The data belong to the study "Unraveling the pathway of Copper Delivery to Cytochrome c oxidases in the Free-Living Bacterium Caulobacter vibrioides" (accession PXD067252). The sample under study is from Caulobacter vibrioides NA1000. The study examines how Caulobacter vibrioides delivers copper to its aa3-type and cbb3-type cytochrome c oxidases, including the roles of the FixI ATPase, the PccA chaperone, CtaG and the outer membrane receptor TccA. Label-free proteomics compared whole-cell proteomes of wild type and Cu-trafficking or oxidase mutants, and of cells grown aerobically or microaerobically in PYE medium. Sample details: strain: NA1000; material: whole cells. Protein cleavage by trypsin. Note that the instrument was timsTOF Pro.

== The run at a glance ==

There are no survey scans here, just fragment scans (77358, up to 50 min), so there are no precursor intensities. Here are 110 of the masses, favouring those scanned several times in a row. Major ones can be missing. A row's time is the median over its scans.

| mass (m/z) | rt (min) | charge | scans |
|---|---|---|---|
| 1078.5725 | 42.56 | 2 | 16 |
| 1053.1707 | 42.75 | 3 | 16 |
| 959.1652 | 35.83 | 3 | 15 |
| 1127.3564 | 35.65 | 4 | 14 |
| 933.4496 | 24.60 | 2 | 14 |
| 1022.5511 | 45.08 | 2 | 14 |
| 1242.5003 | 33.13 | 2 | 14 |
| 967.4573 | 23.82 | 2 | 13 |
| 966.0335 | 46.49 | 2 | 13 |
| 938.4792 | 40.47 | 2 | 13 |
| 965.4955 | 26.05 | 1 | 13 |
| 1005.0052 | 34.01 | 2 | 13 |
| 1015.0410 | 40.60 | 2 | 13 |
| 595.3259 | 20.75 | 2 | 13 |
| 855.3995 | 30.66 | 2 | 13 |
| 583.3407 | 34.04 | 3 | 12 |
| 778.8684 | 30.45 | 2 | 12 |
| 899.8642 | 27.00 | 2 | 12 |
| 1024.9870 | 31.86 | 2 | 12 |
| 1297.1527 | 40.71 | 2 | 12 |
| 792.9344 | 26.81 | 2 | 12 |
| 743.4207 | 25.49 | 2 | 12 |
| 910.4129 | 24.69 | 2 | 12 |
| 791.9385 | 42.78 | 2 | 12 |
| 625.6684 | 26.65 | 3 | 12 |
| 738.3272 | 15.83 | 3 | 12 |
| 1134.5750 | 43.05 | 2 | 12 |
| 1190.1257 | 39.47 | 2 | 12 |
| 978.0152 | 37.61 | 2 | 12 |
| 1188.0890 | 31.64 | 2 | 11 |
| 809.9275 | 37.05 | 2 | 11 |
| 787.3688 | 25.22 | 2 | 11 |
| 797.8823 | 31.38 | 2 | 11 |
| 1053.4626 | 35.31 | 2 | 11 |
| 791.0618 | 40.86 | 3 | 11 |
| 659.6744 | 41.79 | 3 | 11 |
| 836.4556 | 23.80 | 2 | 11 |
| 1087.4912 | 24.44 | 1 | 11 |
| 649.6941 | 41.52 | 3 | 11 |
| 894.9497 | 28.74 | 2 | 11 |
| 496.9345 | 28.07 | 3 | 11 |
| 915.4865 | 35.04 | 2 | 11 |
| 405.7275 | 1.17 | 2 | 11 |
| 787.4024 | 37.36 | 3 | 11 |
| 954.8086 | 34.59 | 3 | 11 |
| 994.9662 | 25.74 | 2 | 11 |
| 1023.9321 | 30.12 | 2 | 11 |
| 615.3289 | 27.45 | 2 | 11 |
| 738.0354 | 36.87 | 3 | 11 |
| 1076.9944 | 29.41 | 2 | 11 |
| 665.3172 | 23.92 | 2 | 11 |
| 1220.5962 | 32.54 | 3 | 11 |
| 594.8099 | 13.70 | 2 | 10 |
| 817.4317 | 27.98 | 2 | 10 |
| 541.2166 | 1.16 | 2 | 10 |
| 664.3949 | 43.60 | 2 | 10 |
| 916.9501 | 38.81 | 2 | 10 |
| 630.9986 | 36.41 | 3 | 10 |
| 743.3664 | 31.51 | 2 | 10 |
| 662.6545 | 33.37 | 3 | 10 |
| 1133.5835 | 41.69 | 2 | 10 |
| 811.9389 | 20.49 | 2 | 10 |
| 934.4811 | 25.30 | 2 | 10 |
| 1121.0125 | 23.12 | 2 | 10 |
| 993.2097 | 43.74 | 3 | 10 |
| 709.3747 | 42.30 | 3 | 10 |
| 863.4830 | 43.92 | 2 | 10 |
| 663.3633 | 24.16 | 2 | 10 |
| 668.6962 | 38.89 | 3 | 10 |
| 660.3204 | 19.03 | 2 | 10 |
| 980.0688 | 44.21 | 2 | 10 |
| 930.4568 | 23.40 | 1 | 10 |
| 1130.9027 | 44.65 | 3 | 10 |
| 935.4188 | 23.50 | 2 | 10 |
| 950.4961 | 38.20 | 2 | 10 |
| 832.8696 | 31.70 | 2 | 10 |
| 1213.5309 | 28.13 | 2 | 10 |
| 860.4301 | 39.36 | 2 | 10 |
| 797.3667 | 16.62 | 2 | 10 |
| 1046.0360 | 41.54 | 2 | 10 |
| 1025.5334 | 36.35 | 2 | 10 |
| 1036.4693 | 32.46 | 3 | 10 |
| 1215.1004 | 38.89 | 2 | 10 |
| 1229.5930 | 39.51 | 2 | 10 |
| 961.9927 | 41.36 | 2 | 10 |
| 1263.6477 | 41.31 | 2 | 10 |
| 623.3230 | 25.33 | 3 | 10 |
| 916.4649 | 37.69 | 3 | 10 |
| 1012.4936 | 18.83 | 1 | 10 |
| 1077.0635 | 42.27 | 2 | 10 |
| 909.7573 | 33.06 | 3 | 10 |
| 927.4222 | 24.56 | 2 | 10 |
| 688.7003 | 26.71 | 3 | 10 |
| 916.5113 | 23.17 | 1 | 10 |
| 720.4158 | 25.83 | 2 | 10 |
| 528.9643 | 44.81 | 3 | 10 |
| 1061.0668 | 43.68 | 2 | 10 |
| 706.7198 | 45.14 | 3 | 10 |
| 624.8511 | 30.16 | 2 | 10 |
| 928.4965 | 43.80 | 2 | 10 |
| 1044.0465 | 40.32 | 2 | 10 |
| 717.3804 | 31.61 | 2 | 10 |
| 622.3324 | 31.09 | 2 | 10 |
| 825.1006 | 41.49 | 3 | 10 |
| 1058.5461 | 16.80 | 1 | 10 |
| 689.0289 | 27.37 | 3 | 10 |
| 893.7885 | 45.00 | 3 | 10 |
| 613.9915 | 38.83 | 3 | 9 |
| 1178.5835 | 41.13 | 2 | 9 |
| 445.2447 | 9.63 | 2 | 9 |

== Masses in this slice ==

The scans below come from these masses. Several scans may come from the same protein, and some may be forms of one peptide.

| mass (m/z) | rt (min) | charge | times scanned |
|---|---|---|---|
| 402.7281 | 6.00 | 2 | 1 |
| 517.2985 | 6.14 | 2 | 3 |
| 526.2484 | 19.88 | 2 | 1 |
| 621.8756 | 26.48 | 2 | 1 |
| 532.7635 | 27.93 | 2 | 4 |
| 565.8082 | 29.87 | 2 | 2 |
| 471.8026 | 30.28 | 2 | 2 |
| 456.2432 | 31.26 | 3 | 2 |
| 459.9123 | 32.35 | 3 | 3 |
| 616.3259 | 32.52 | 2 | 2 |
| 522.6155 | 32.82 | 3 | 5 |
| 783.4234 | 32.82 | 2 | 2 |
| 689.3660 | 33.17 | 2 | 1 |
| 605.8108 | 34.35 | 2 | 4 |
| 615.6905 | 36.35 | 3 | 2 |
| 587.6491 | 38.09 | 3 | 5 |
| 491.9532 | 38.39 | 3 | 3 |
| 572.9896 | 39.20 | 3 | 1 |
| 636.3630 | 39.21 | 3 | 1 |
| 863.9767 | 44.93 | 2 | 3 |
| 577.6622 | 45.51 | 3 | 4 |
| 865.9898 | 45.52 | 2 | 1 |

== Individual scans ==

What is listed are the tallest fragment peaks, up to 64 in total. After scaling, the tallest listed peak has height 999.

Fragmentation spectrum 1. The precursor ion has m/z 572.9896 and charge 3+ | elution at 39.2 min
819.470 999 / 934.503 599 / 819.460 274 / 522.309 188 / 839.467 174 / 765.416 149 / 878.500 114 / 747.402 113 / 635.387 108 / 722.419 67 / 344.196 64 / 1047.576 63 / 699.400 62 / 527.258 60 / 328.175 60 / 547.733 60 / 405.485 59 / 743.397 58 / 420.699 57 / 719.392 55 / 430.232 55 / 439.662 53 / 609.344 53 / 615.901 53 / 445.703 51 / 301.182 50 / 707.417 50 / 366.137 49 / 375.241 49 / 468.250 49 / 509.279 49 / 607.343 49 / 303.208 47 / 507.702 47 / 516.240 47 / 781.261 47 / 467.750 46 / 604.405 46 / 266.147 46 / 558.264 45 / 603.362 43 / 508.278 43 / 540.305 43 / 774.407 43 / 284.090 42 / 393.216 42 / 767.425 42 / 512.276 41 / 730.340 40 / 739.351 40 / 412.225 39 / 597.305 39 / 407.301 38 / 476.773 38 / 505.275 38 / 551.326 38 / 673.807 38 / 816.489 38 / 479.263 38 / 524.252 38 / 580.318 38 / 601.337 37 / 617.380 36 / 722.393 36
First choice: VPPEALASIPQIAEPGK
Estimated probability: 0.90
From: Lon protease (lon, B8GX12)
Matched peaks: y8 = 839.467, b8 = 765.416, b9 = 878.500, b8-H2O = 747.402, y4 = 430.232, y3 = 301.182, b6 = 607.343, y4-H2O = 412.225, y9++ = 476.773

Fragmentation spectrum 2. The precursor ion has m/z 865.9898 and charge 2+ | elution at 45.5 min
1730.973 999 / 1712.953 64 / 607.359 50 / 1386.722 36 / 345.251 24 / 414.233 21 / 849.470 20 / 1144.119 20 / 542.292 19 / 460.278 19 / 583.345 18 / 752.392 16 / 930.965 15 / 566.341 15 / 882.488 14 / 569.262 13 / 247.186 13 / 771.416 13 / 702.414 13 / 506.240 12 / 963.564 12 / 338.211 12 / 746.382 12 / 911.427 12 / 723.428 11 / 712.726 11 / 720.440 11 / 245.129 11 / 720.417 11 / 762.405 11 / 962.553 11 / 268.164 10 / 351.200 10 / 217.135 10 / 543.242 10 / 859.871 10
First choice: IGDKQNLLEIFDVVK
Estimated probability: 0.90
From: Lon protease (lon, B8GX12)
Matched peaks: precursor = 1730.973, b12 = 1386.722, y3 = 345.251, b4 = 414.233, y7 = 849.470, b5 = 542.292, y4 = 460.278, b7-NH3 = 752.392, b8 = 882.488, y6-H2O = 702.414, y8 isotope = 963.564, y12++ = 723.428, y6 = 720.440, y8 = 962.553

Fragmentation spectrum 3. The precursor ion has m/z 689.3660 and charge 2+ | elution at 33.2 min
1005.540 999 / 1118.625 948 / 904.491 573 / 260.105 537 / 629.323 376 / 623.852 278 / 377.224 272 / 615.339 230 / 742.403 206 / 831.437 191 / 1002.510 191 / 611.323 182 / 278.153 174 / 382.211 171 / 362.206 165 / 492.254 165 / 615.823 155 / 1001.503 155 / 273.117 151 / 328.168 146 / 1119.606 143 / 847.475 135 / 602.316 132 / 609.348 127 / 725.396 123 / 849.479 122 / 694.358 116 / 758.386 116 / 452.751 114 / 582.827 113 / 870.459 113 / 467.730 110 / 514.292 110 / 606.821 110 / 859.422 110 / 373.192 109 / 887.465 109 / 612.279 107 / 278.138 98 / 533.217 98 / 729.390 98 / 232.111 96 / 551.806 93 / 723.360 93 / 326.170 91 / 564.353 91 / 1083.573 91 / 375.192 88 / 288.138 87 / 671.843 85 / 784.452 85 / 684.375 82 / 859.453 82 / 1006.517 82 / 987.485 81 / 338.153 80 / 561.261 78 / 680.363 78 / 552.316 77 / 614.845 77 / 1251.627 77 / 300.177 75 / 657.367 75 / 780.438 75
First choice: MQITGNLKDVMK
Estimated probability: 0.99
From: Lon protease (lon, B8GX12)
Matched peaks: y9 = 1005.540, y10 = 1118.625, y8 = 904.491, b2 = 260.105, y11++ = 623.852, y3 = 377.224, y11-NH3++ = 615.339, b9 isotope = 1002.510, y2 = 278.153, y4 = 492.254, b9 = 1001.503, int. TGN = 273.117, y7 = 847.475, b7 = 758.386, y8++ = 452.751, b3 = 373.192, y8-NH3 = 887.465, a2 = 232.111, precursor-H2O++ = 680.363, y11-H2O++ = 614.845

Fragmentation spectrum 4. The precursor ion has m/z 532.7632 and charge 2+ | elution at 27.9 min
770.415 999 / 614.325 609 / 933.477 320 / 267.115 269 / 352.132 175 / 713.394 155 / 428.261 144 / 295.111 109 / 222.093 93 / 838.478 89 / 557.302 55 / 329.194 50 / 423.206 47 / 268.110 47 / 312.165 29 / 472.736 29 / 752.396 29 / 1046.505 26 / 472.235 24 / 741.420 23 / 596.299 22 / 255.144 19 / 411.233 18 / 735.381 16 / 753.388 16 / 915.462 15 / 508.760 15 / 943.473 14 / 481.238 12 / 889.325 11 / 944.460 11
First choice: MYGVGEVGPR
Estimated probability: 0.99
From: Methionine aminopeptidase (map, A0A0H3C9X3)
Matched peaks: y8 = 770.415, y6 = 614.325, y9 = 933.477, a2 = 267.115, b3 = 352.132, y7 = 713.394, y4 = 428.261, b2 = 295.111, y5 = 557.302, y3 = 329.194, y3-NH3 = 312.165, y2-NH3 = 255.144, y4-NH3 = 411.233, y8-NH3 = 753.388, y9-H2O = 915.462

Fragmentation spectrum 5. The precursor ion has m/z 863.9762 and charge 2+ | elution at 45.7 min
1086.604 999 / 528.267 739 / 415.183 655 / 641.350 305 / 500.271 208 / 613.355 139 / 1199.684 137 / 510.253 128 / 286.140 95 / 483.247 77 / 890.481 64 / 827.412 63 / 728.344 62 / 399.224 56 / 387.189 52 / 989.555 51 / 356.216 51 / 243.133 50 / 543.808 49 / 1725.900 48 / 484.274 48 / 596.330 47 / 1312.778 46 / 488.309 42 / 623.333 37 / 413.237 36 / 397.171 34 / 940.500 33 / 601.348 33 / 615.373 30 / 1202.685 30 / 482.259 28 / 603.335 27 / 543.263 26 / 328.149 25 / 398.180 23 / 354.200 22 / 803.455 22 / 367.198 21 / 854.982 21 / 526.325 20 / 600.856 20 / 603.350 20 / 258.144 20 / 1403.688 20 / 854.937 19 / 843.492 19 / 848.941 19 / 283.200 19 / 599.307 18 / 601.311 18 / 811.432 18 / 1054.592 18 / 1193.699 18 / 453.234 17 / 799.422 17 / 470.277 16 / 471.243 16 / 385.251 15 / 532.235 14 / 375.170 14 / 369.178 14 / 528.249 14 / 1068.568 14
First choice: DGLEIIPVSTVDEVLK
Estimated probability: 0.99
From: Lon protease (lon, B8GX12)
Matched peaks: y10 = 1086.604, b5 = 528.267, b4 = 415.183, b6 = 641.350, a5 = 500.271, a6 = 613.355, y11 = 1199.684, b5-H2O = 510.253, b3 = 286.140, y8 = 890.481, a4 = 387.189, y9 = 989.555, int. LEI = 356.216, int. LE = 243.133, y10++ = 543.808, int. PVSTV = 484.274, y12 = 1312.778, y4 = 488.309, b6-H2O = 623.333, int. GLEI = 413.237, b4-H2O = 397.171, y5 = 603.335, y7 = 803.455, precursor-H2O++ = 854.982, a3 = 258.144, int. PVSTVD = 599.307

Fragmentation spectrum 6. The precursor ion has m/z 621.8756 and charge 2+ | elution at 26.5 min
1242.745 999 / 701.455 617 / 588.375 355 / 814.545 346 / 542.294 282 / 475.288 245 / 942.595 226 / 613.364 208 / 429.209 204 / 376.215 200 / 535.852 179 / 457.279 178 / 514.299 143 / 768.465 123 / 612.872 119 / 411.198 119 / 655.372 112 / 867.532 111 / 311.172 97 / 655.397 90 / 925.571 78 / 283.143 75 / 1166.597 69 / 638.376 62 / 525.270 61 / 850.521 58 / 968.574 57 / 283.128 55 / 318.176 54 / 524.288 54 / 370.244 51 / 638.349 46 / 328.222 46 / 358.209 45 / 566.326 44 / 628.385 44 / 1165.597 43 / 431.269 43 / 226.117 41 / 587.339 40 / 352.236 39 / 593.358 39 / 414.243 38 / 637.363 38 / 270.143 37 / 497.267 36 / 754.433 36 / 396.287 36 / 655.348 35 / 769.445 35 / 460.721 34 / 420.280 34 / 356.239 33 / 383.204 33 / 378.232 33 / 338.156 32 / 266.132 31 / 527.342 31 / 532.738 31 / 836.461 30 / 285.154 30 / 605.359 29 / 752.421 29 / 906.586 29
First choice: GDKQILLVTQK
Estimated probability: 0.99
From: Lon protease (lon, B8GX12)
Matched peaks: precursor = 1242.745, y6 = 701.455, y5 = 588.375, y7 = 814.545, b5 = 542.294, y4 = 475.288, y8 = 942.595, precursor-NH3++ = 613.364, b4 = 429.209, y3 = 376.215, y9++ = 535.852, y4-H2O = 457.279, a5 = 514.299, b7 = 768.465, precursor-H2O++ = 612.872, b4-H2O = 411.198, b6 = 655.372, b8 = 867.532, y8-NH3 = 925.571, b3-H2O = 283.143, b5-NH3 = 525.270, b9 = 968.574, b5-H2O = 524.288, int. KQI = 370.244, b6-NH3 = 638.349, y3-H2O = 358.209, y10++ = 593.358, b6-H2O = 637.363, y9-NH3++ = 527.342

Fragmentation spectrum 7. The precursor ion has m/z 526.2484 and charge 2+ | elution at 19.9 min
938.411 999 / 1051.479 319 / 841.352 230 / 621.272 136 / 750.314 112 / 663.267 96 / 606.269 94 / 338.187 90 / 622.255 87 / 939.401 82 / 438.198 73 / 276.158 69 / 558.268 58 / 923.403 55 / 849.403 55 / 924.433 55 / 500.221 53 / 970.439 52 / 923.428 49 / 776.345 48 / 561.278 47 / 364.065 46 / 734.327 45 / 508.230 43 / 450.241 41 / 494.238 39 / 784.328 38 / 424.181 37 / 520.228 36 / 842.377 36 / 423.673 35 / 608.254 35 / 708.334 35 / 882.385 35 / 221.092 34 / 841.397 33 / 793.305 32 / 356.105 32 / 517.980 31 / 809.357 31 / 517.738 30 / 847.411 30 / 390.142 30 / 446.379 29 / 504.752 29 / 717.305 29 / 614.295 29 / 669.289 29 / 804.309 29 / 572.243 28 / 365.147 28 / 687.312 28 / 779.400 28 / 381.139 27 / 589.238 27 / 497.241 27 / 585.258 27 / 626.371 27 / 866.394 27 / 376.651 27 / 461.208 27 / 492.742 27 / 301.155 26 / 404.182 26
First choice: IPGYTEDEK
Estimated probability: 0.99
From: Lon protease (lon, B8GX12)
Matched peaks: y8 = 938.411, y7 = 841.352, y5 = 621.272, y2 = 276.158, b7 = 776.345, y6 = 784.328, y4 = 520.228, precursor-NH3++ = 517.738

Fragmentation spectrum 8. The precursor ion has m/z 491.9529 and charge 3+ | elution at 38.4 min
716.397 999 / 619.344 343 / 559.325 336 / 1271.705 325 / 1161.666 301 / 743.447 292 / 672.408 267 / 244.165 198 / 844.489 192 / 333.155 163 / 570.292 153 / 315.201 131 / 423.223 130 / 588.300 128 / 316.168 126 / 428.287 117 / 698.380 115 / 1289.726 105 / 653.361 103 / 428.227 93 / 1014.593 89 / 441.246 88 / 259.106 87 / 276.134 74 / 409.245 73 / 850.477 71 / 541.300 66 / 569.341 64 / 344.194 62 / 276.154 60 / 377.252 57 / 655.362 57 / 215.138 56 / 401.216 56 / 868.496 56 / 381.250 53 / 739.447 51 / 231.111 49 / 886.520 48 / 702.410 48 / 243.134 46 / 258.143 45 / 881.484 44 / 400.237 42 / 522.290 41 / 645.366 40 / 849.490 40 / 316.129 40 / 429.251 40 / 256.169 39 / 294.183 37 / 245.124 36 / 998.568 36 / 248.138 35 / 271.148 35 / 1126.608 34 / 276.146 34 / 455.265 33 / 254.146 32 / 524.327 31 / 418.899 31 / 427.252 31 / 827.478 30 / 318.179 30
First choice: ALQFGIKPPVFEK
Estimated probability: 0.99
From: Lon protease (lon, B8GX12)
Matched peaks: y6 = 716.397, y5 = 619.344, y11-H2O = 1271.705, y10 = 1161.666, y7 = 844.489, int. QFG = 333.155, int. PPVFE = 570.292, y3 = 423.223, y6-H2O = 698.380, y11 = 1289.726, y9 = 1014.593, int. PPVF = 441.246, int. QF = 276.134, int. PVF = 344.194, y2 = 276.154, b12-H2O++ = 655.362, y2-H2O = 258.143, y4 = 522.290, y11++ = 645.366, int. PPV = 294.183, int. QF-CO = 248.138, int. FGI = 318.179

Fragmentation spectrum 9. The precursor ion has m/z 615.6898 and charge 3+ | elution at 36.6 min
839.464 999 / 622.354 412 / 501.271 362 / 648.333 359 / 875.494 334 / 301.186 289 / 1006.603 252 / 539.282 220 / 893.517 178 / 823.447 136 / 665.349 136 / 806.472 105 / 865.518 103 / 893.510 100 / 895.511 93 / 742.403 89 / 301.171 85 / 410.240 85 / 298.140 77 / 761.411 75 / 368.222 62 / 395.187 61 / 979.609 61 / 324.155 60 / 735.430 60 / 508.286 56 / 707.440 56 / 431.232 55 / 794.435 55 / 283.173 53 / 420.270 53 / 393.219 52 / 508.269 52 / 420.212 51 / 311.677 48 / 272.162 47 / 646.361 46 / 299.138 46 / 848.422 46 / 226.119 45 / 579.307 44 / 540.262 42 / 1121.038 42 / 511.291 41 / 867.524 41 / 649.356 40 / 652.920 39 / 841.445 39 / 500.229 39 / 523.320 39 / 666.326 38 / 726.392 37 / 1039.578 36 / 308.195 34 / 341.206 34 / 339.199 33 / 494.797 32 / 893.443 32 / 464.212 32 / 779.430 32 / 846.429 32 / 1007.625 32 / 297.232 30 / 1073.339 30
Relative to scan 1, this peptide measures about 128.10 Da heavier. Shared peaks include scan 1's y3 and y8. Shifted by that mass: scan 1's b6 to 735.430 (b7 here), b8 to 893.510 (b9 here), b9 to 1006.603 (b10 here).
First choice: KVPPEALASIPQIAEPGK
Estimated probability: 0.90
From: Lon protease (lon, B8GX12)
Matched peaks: y8 = 839.464, b6 = 622.354, y5 = 501.271, b9-H2O = 875.494, y3 = 301.186, b10 = 1006.603, int. PQIAE = 539.282, b8 = 806.472, b9 = 893.510, y7 = 742.403, int. PQIA = 410.240, int. PEA = 298.140, b7++ = 368.222, int. PPE = 324.155, b7 = 735.430, a7 = 707.440, y3-H2O = 283.173, b6++ = 311.677, int. LAS = 272.162, int. PQ = 226.119, y10-H2O++ = 511.291, b17-NH3++ = 841.445, y10 = 1039.578, b3-NH3 = 308.195, int. IPQ = 339.199, b10-H2O++ = 494.797, a3 = 297.232

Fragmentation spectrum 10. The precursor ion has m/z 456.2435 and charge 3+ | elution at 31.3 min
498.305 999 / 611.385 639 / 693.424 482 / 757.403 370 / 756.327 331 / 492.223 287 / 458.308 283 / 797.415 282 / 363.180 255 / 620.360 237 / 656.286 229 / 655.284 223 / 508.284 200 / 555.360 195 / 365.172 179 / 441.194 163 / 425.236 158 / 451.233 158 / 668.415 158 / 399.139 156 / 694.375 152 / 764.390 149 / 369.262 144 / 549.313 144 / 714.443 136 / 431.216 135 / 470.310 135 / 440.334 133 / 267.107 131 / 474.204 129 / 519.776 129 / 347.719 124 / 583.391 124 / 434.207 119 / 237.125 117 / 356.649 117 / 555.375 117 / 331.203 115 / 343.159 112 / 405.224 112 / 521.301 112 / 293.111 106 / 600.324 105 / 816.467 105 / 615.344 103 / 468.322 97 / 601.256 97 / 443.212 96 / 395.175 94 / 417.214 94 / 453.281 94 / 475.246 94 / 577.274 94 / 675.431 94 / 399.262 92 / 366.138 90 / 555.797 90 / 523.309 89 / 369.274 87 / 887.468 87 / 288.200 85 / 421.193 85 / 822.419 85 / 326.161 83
First choice: RLVEITYEGMR
Estimated probability: 0.99
From: Methionine aminopeptidase (map, A0A0H3C9X3)
Matched peaks: b4 = 498.305, b5 = 611.385, y6 = 756.327, y4 = 492.223, y3 = 363.180, y5 = 655.284, b3 = 369.262, a4 = 470.310, b6-H2O++ = 347.719, a5 = 583.391

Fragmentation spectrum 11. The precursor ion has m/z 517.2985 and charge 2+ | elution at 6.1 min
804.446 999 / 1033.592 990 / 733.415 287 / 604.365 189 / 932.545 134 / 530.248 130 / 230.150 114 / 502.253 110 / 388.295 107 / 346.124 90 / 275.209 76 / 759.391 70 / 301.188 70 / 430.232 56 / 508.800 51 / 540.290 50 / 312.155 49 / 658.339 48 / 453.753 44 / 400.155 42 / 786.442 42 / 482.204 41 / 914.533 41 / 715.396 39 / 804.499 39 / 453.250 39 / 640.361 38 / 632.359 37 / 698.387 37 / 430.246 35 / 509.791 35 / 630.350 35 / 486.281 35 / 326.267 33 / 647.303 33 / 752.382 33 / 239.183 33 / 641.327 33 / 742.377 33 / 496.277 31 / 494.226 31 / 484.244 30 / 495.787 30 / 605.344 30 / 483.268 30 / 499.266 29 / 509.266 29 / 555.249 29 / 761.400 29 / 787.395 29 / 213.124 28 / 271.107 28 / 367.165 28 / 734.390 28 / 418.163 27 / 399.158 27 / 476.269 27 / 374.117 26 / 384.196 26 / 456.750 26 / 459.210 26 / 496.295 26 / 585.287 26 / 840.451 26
First choice: TKAESELKK
Estimated probability: 0.99
From: Lon protease (lon, B8GX12)
Matched peaks: y7 = 804.446, precursor = 1033.592, y6 = 733.415, y5 = 604.365, y8 = 932.545, b2 = 230.150, y3 = 388.295, int. ESE = 346.124, y2 = 275.209, b7 = 759.391, b3 = 301.188, b4 = 430.232, y7-H2O = 786.442, y8-H2O = 914.533, y6-H2O = 715.396, b2-NH3 = 213.124, int. ESEL = 459.210

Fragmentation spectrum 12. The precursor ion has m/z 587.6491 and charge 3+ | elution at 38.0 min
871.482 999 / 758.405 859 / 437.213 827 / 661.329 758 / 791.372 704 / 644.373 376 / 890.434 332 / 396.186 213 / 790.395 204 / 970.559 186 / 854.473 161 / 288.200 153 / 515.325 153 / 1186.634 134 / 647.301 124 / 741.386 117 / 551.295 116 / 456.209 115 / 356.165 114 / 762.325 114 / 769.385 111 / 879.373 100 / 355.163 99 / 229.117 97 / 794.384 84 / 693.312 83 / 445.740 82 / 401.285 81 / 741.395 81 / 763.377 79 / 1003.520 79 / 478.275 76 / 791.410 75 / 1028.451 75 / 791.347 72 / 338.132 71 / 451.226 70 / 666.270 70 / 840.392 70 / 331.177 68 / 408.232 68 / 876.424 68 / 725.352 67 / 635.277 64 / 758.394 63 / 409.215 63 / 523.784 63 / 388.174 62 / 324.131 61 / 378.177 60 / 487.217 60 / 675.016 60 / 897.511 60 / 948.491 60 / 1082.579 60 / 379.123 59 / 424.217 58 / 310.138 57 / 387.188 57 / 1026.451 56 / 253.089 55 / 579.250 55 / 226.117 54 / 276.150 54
First choice: HQ[Deamidated]GLPQEVLNENLLR
Estimated probability: 0.95
From: Alpha-S1-casein (CSN1S1, P02662, Bos taurus), a common contaminant
Matched peaks: y6 = 758.405, b4 = 437.213, b7 = 791.372, y5 = 644.373, b8 = 890.434, b7++ = 396.186, y8 = 970.559, y7-NH3 = 854.473, y2 = 288.200, y4 = 515.325, y6-NH3 = 741.386, int. EV = 229.117, y3 = 401.285, b9 = 1003.520, a4 = 409.215, b3 = 324.131, y9-NH3 = 1082.579, b7-H2O++ = 387.188, int. PQ = 226.117

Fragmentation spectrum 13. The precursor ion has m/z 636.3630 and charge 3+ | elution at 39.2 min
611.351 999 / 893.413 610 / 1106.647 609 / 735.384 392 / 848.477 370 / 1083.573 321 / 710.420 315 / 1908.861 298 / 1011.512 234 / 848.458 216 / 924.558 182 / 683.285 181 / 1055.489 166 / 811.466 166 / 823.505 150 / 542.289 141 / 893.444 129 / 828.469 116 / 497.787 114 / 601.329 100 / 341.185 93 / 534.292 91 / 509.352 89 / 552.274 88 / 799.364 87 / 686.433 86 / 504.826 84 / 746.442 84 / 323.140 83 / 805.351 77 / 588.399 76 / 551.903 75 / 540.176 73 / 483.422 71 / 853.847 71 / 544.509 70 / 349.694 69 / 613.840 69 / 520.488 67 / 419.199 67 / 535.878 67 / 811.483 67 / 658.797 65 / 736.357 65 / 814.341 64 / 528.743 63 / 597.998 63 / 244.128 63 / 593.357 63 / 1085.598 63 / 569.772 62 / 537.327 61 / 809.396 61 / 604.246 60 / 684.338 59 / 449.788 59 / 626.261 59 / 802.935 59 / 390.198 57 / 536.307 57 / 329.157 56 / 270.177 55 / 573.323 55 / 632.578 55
First choice: TNSLKGPILC[Carbamidomethyl]LVGPPGVGK
Estimated probability: 0.99
From: Lon protease (lon, B8GX12)
Matched peaks: y7 = 611.351, y8 = 710.420, b9 = 924.558, b8 = 811.466, y9 = 823.505, b6 = 601.329, b7-NH3++ = 341.185, y15++ = 746.442, b7++ = 349.694, b16++ = 802.935

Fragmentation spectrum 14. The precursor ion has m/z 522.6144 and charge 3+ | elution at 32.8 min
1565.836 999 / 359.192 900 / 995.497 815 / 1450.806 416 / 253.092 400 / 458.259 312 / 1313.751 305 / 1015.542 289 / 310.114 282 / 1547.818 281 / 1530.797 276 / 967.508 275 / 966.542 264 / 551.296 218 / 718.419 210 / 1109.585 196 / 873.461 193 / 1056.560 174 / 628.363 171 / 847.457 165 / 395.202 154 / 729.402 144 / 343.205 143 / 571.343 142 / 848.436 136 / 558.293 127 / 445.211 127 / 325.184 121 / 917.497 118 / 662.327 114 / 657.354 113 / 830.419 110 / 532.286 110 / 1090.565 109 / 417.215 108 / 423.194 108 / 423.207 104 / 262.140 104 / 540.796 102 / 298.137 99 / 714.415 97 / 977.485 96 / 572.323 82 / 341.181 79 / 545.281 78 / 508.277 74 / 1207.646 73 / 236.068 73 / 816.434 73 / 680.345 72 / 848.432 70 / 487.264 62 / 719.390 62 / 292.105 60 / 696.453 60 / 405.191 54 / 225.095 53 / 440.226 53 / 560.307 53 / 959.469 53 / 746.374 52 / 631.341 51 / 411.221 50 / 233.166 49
First choice: DHGLKPAEFIVPDK
Estimated probability: 0.99
From: Lon protease (lon, B8GX12)
Matched peaks: precursor = 1565.836, y3 = 359.192, b9 = 995.497, y13 = 1450.806, b2 = 253.092, y4 = 458.259, y12 = 1313.751, y9 = 1015.542, b3 = 310.114, b5 = 551.296, y6 = 718.419, y7 = 847.457, a4 = 395.202, y5 = 571.343, int. PAEFI = 558.293, int. PAEF = 445.211, b8-H2O = 830.419, b10-H2O = 1090.565, b4 = 423.194, y2 = 262.140, int. PAE = 298.137, b9-H2O = 977.485, y10++ = 572.323, y3-H2O = 341.181, y9++ = 508.277, b11 = 1207.646, b8 = 848.432, b7 = 719.390, b3-H2O = 292.105, b4-H2O = 405.191, a2 = 225.095

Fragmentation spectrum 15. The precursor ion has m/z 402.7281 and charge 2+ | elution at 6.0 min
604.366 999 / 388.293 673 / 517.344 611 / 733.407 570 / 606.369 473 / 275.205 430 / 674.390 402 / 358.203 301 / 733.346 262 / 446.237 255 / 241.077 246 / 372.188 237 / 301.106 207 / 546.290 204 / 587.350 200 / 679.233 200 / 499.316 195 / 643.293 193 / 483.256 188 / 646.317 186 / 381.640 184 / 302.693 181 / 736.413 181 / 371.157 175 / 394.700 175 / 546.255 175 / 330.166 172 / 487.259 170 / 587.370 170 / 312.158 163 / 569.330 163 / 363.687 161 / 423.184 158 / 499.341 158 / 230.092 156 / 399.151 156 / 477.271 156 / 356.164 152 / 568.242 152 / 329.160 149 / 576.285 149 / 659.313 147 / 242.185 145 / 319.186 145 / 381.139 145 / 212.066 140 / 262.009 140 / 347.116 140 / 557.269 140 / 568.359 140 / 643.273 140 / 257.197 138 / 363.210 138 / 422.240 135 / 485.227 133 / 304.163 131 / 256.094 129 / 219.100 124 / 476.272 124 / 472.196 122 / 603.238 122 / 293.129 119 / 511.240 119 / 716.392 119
Compared with scan 11, this peptide measures about 229.14 Da lighter. Shared peaks include scan 11's y2, y3, y5 and y6.
First choice: AESELKK
Estimated probability: 0.99
From: Lon protease (lon, B8GX12)
Matched peaks: y5 = 604.366, y3 = 388.293, y4 = 517.344, y6 = 733.407, y2 = 275.205, y6-H2O++ = 358.203, y5-NH3 = 587.350, y4-H2O = 499.316, int. SEL = 330.166, int. SEL-H2O = 312.158, b4-H2O = 399.151, y2-H2O = 257.197, y6-NH3 = 716.392

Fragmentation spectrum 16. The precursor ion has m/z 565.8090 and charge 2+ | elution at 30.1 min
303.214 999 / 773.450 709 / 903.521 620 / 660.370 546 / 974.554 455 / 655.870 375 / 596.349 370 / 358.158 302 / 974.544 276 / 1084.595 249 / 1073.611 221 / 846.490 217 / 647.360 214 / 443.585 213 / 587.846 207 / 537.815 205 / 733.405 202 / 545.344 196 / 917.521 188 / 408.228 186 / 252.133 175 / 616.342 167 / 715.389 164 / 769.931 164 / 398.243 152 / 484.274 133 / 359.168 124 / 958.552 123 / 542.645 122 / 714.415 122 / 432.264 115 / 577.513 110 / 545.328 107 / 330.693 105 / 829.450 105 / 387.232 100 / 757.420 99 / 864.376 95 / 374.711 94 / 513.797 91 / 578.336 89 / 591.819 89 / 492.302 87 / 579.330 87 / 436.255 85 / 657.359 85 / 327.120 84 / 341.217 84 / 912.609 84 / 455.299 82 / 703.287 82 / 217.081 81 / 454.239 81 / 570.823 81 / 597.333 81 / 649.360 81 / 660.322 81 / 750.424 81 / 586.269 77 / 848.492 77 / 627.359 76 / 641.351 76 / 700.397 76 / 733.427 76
First choice: DELIDLEKR
Estimated probability: 0.98
From: Lon protease (lon, B8GX12)
Matched peaks: y2 = 303.214, y6 = 773.450, y5 = 660.370, b3 = 358.158, y4 = 545.344, y3 = 432.264, y5++ = 330.693, y6++ = 387.232, a2 = 217.081, b5 = 586.269

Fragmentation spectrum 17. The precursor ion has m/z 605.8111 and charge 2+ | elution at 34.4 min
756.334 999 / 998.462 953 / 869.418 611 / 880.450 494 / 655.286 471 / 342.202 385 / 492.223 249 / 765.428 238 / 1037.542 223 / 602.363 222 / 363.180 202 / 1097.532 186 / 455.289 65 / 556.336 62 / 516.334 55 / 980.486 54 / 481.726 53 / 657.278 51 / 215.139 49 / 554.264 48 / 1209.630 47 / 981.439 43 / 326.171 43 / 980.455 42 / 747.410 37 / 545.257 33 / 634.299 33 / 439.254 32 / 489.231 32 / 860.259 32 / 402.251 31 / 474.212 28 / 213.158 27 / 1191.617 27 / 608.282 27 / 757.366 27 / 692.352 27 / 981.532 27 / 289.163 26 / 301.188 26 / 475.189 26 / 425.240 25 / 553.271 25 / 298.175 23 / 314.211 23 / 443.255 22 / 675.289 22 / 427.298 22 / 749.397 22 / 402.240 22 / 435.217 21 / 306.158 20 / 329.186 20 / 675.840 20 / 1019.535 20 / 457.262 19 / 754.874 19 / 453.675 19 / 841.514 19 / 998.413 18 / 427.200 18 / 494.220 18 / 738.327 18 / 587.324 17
Against scan 10, the neutral mass is about 156.10 Da lighter. Shared peaks include that scan's y3, y4, y5 and y6. Moved by the same mass: scan 10's b3 to 213.158 (b2 here), b4 to 342.202 (b3 here), b5 to 455.289 (b4 here).
First choice: LVEITYEGMR
Estimated probability: 0.99
From: Methionine aminopeptidase (map, A0A0H3C9X3)
Matched peaks: y6 = 756.334, y8 = 998.462, y7 = 869.418, y5 = 655.286, b3 = 342.202, y4 = 492.223, y3 = 363.180, y9 = 1097.532, b4 = 455.289, b5 = 556.336, int. IT = 215.139, y8-NH3 = 981.439, y8-H2O = 980.455, y4-H2O = 474.212, b2 = 213.158, y4-NH3 = 475.189, a3 = 314.211, y7++ = 435.217, y2 = 306.158, y6-H2O = 738.327
Looks chimeric with: ATGVDYSILGGR (2+), giving y3 = 289.163, y6 = 602.363, y7 = 765.428, y8 = 880.450

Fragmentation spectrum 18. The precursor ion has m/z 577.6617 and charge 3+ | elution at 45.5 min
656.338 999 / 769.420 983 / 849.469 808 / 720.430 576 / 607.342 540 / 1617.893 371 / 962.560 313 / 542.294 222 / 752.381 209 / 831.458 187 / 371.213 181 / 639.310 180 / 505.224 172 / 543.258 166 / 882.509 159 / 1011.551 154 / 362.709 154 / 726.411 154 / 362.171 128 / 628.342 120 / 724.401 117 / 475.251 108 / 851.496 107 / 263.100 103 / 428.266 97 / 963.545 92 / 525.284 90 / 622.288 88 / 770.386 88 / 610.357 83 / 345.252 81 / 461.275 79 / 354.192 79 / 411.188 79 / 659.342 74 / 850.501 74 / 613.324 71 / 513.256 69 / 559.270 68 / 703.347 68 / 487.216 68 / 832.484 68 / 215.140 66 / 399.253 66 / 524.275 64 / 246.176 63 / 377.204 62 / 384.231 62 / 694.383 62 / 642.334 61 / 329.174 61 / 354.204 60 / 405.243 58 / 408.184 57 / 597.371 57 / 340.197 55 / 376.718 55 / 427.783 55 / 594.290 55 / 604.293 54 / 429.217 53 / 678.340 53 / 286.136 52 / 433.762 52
Same neutral mass as scan 2, in a different charge state and at about the same time. Recurring here: scan 2's b5, y3, y6, y7 and y8.
First choice: IGDKQNLLEIFDVVK
Estimated probability: 0.99
From: Lon protease (lon, B8GX12)
Matched peaks: b6 = 656.338, b7 = 769.420, y7 = 849.469, y6 = 720.430, y5 = 607.342, y14 = 1617.893, y8 = 962.560, b5 = 542.294, b7-NH3 = 752.381, y7-H2O = 831.458, b6-NH3 = 639.310, b8 = 882.509, b9 = 1011.551, int. FDV = 362.171, a6 = 628.342, y3 = 345.252, b5-H2O = 524.275, y2 = 246.176, b3 = 286.136

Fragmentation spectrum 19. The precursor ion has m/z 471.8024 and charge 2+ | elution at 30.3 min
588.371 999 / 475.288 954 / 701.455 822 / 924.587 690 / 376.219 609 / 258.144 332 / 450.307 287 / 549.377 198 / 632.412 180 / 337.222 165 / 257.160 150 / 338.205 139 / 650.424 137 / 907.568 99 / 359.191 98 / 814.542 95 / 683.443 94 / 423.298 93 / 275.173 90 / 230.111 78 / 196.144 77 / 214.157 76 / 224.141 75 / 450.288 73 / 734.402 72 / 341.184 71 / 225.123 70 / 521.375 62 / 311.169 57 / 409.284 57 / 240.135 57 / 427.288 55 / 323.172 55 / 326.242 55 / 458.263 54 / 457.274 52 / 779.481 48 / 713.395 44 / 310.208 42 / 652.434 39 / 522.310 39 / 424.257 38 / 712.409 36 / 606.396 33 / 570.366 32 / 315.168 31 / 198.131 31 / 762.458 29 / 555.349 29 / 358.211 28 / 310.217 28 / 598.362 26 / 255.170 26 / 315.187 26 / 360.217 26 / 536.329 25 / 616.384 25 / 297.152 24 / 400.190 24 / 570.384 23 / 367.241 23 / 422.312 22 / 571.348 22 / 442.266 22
Relative to scan 6, the neutral mass is about 300.15 Da lighter. Shared peaks include that scan's y3, y4, y5, y6 and y7.
First choice: QILLVTQK
Estimated probability: 0.99
From: Lon protease (lon, B8GX12)
Matched peaks: y5 = 588.371, y4 = 475.288, y6 = 701.455, y3 = 376.219, y2-NH3 = 258.144, b4-H2O = 450.307, b5-H2O = 549.377, b3-H2O = 337.222, y2-H2O = 257.160, b3-NH3 = 338.205, b6-H2O = 650.424, y3-NH3 = 359.191, y7 = 814.542, y6-H2O = 683.443, y2 = 275.173, int. TQ = 230.111, a2 = 214.157, b2-H2O = 224.141, b2-NH3 = 225.123, int. LLV = 326.242, y4-NH3 = 458.263, y4-H2O = 457.274, y5-H2O = 570.366, y3-H2O = 358.211, y5-NH3 = 571.348, int. LVTQ = 442.266

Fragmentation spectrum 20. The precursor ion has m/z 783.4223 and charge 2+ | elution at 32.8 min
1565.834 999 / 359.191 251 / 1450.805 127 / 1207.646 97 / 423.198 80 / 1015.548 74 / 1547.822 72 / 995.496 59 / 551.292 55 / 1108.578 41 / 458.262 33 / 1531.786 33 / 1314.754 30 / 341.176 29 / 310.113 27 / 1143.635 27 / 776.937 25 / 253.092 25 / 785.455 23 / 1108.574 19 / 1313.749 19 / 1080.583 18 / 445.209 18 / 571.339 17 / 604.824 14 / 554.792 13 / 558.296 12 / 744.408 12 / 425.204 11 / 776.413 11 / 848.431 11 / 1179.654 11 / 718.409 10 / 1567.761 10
The same neutral mass as scan 14, at another charge and at about the same time. The peaks in common include scan 14's b11, y3, y4, y5, y6, y9, y12 and y13.
First choice: DHGLKPAEFIVPDK
Estimated probability: 0.99
From: Lon protease (lon, B8GX12)
Matched peaks: precursor = 1565.834, y3 = 359.191, y13 = 1450.805, b11 = 1207.646, b4 = 423.198, y9 = 1015.548, b9 = 995.496, b5 = 551.292, b10 = 1108.578, y4 = 458.262, y12 isotope = 1314.754, y3-H2O = 341.176, b3 = 310.113, y10 = 1143.635, b2 = 253.092, y12 = 1313.749, a10 = 1080.583, int. PAEF = 445.209, y5 = 571.339, b10++ = 554.792, b8 = 848.431, a11 = 1179.654, y6 = 718.409

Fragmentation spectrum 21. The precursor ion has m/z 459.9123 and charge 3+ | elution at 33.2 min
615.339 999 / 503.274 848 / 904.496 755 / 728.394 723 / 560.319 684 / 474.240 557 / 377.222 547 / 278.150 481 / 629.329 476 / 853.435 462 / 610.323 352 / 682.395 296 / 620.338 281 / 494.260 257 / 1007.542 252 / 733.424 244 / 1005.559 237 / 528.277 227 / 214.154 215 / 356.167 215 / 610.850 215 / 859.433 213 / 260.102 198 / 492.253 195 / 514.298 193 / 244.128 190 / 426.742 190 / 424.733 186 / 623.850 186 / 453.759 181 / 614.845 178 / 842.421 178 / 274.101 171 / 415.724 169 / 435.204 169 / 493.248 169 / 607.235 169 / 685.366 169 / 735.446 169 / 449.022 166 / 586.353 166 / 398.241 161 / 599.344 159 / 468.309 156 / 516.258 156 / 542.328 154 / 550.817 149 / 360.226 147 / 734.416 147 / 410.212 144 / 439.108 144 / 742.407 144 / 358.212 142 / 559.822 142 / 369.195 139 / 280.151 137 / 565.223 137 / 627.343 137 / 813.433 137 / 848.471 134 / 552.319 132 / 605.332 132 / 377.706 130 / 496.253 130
Same neutral mass as scan 3, in a different charge state and at about the same time. Recurring here: scan 3's b2, y2, y3, y4, y8, y9 and y11++.
First choice: MQITGNLKDVMK
Estimated probability: 0.99
From: Lon protease (lon, B8GX12)
Matched peaks: y11-NH3++ = 615.339, y9++ = 503.274, y8 = 904.496, b4 = 474.240, y3 = 377.222, y2 = 278.150, y5 = 620.338, y9-H2O++ = 494.260, y6 = 733.424, y9 = 1005.559, b3-NH3 = 356.167, b2 = 260.102, y4 = 492.253, int. KD = 244.128, y11++ = 623.850, y11-H2O++ = 614.845, y7-NH3++ = 415.724, y10-H2O++ = 550.817, y6-H2O++ = 358.212, y10++ = 559.822

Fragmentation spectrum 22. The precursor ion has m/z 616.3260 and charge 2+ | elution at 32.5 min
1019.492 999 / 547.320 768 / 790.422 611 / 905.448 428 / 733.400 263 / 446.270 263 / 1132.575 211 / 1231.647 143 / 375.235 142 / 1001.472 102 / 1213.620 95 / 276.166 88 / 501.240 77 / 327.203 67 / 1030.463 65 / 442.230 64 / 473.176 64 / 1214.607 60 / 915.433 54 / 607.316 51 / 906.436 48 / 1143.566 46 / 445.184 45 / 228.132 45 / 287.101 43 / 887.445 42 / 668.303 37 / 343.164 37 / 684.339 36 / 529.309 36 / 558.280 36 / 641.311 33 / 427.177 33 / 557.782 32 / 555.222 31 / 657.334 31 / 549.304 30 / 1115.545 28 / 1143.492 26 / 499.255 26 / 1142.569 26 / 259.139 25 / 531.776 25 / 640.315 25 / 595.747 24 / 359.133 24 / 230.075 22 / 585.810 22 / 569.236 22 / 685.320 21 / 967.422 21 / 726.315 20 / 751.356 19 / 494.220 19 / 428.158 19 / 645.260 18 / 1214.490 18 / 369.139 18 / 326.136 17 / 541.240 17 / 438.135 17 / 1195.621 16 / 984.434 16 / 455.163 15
First choice: VLNDGWTAVTR
Estimated probability: 0.99
From: Methionine aminopeptidase (map, A0A0H3C9X3)
Matched peaks: y9 = 1019.492, y5 = 547.320, y7 = 790.422, y8 = 905.448, y6 = 733.400, y4 = 446.270, y10 = 1132.575, precursor = 1231.647, y3 = 375.235, y9-H2O = 1001.472, y2 = 276.166, y9-H2O++ = 501.240, b3 = 327.203, b4 = 442.230, int. NDGW = 473.176, precursor-H2O++ = 607.316, int. LN = 228.132, int. NDG = 287.101, y8-H2O = 887.445, b6-NH3 = 668.303, int. LND = 343.164, y5-H2O = 529.309, y10-NH3++ = 558.280, y10-H2O++ = 557.782, y10-NH3 = 1115.545, b5 = 499.255, y2-NH3 = 259.139, int. DGW = 359.133

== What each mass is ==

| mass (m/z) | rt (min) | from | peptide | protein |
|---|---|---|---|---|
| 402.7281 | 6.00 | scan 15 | AESELKK | lon |
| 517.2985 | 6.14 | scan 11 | TKAESELKK | lon |
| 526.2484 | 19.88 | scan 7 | IPGYTEDEK | lon |
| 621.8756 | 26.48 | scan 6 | GDKQILLVTQK | lon |
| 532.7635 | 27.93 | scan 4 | MYGVGEVGPR | map |
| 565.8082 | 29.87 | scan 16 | DELIDLEKR | lon |
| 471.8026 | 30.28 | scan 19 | QILLVTQK | lon |
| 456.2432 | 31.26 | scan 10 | RLVEITYEGMR | map |
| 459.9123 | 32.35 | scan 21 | MQITGNLKDVMK | lon |
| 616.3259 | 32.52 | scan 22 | VLNDGWTAVTR | map |
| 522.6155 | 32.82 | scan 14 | DHGLKPAEFIVPDK | lon |
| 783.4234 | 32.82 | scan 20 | DHGLKPAEFIVPDK | lon |
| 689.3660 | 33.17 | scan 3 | MQITGNLKDVMK | lon |
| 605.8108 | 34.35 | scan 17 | LVEITYEGMR | map |
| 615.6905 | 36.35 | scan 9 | KVPPEALASIPQIAEPGK | lon |
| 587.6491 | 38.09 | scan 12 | HQ[Deamidated]GLPQEVLNENLLR | CSN1S1 of Bos taurus, a contaminant |
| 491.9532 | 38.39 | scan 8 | ALQFGIKPPVFEK | lon |
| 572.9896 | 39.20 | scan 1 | VPPEALASIPQIAEPGK | lon |
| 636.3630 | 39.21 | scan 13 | TNSLKGPILC[Carbamidomethyl]LVGPPGVGK | lon |
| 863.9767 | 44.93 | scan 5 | DGLEIIPVSTVDEVLK | lon |
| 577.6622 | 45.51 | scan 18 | IGDKQNLLEIFDVVK | lon |
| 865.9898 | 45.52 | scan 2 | IGDKQNLLEIFDVVK | lon |

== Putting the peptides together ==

- Scans 1, 2, 3, 5, 6, 7, 8, 9, 11, 13, 14, 15, 16, 18, 19, 20 and 21: 14 peptides of Lon protease (lon, B8GX12). These scans cover residues 42-52, 143-160, 173-187, 245-253, 265-273, 340-358, 486-494, 509-522, 619-630, 644-656 and 748-763 of its 799 residues.
- Scans 4, 10, 17 and 22: 4 peptides of Methionine aminopeptidase (map, A0A0H3C9X3). These scans cover residues 125-134, 137-147 and 229-239 of its 276 residues.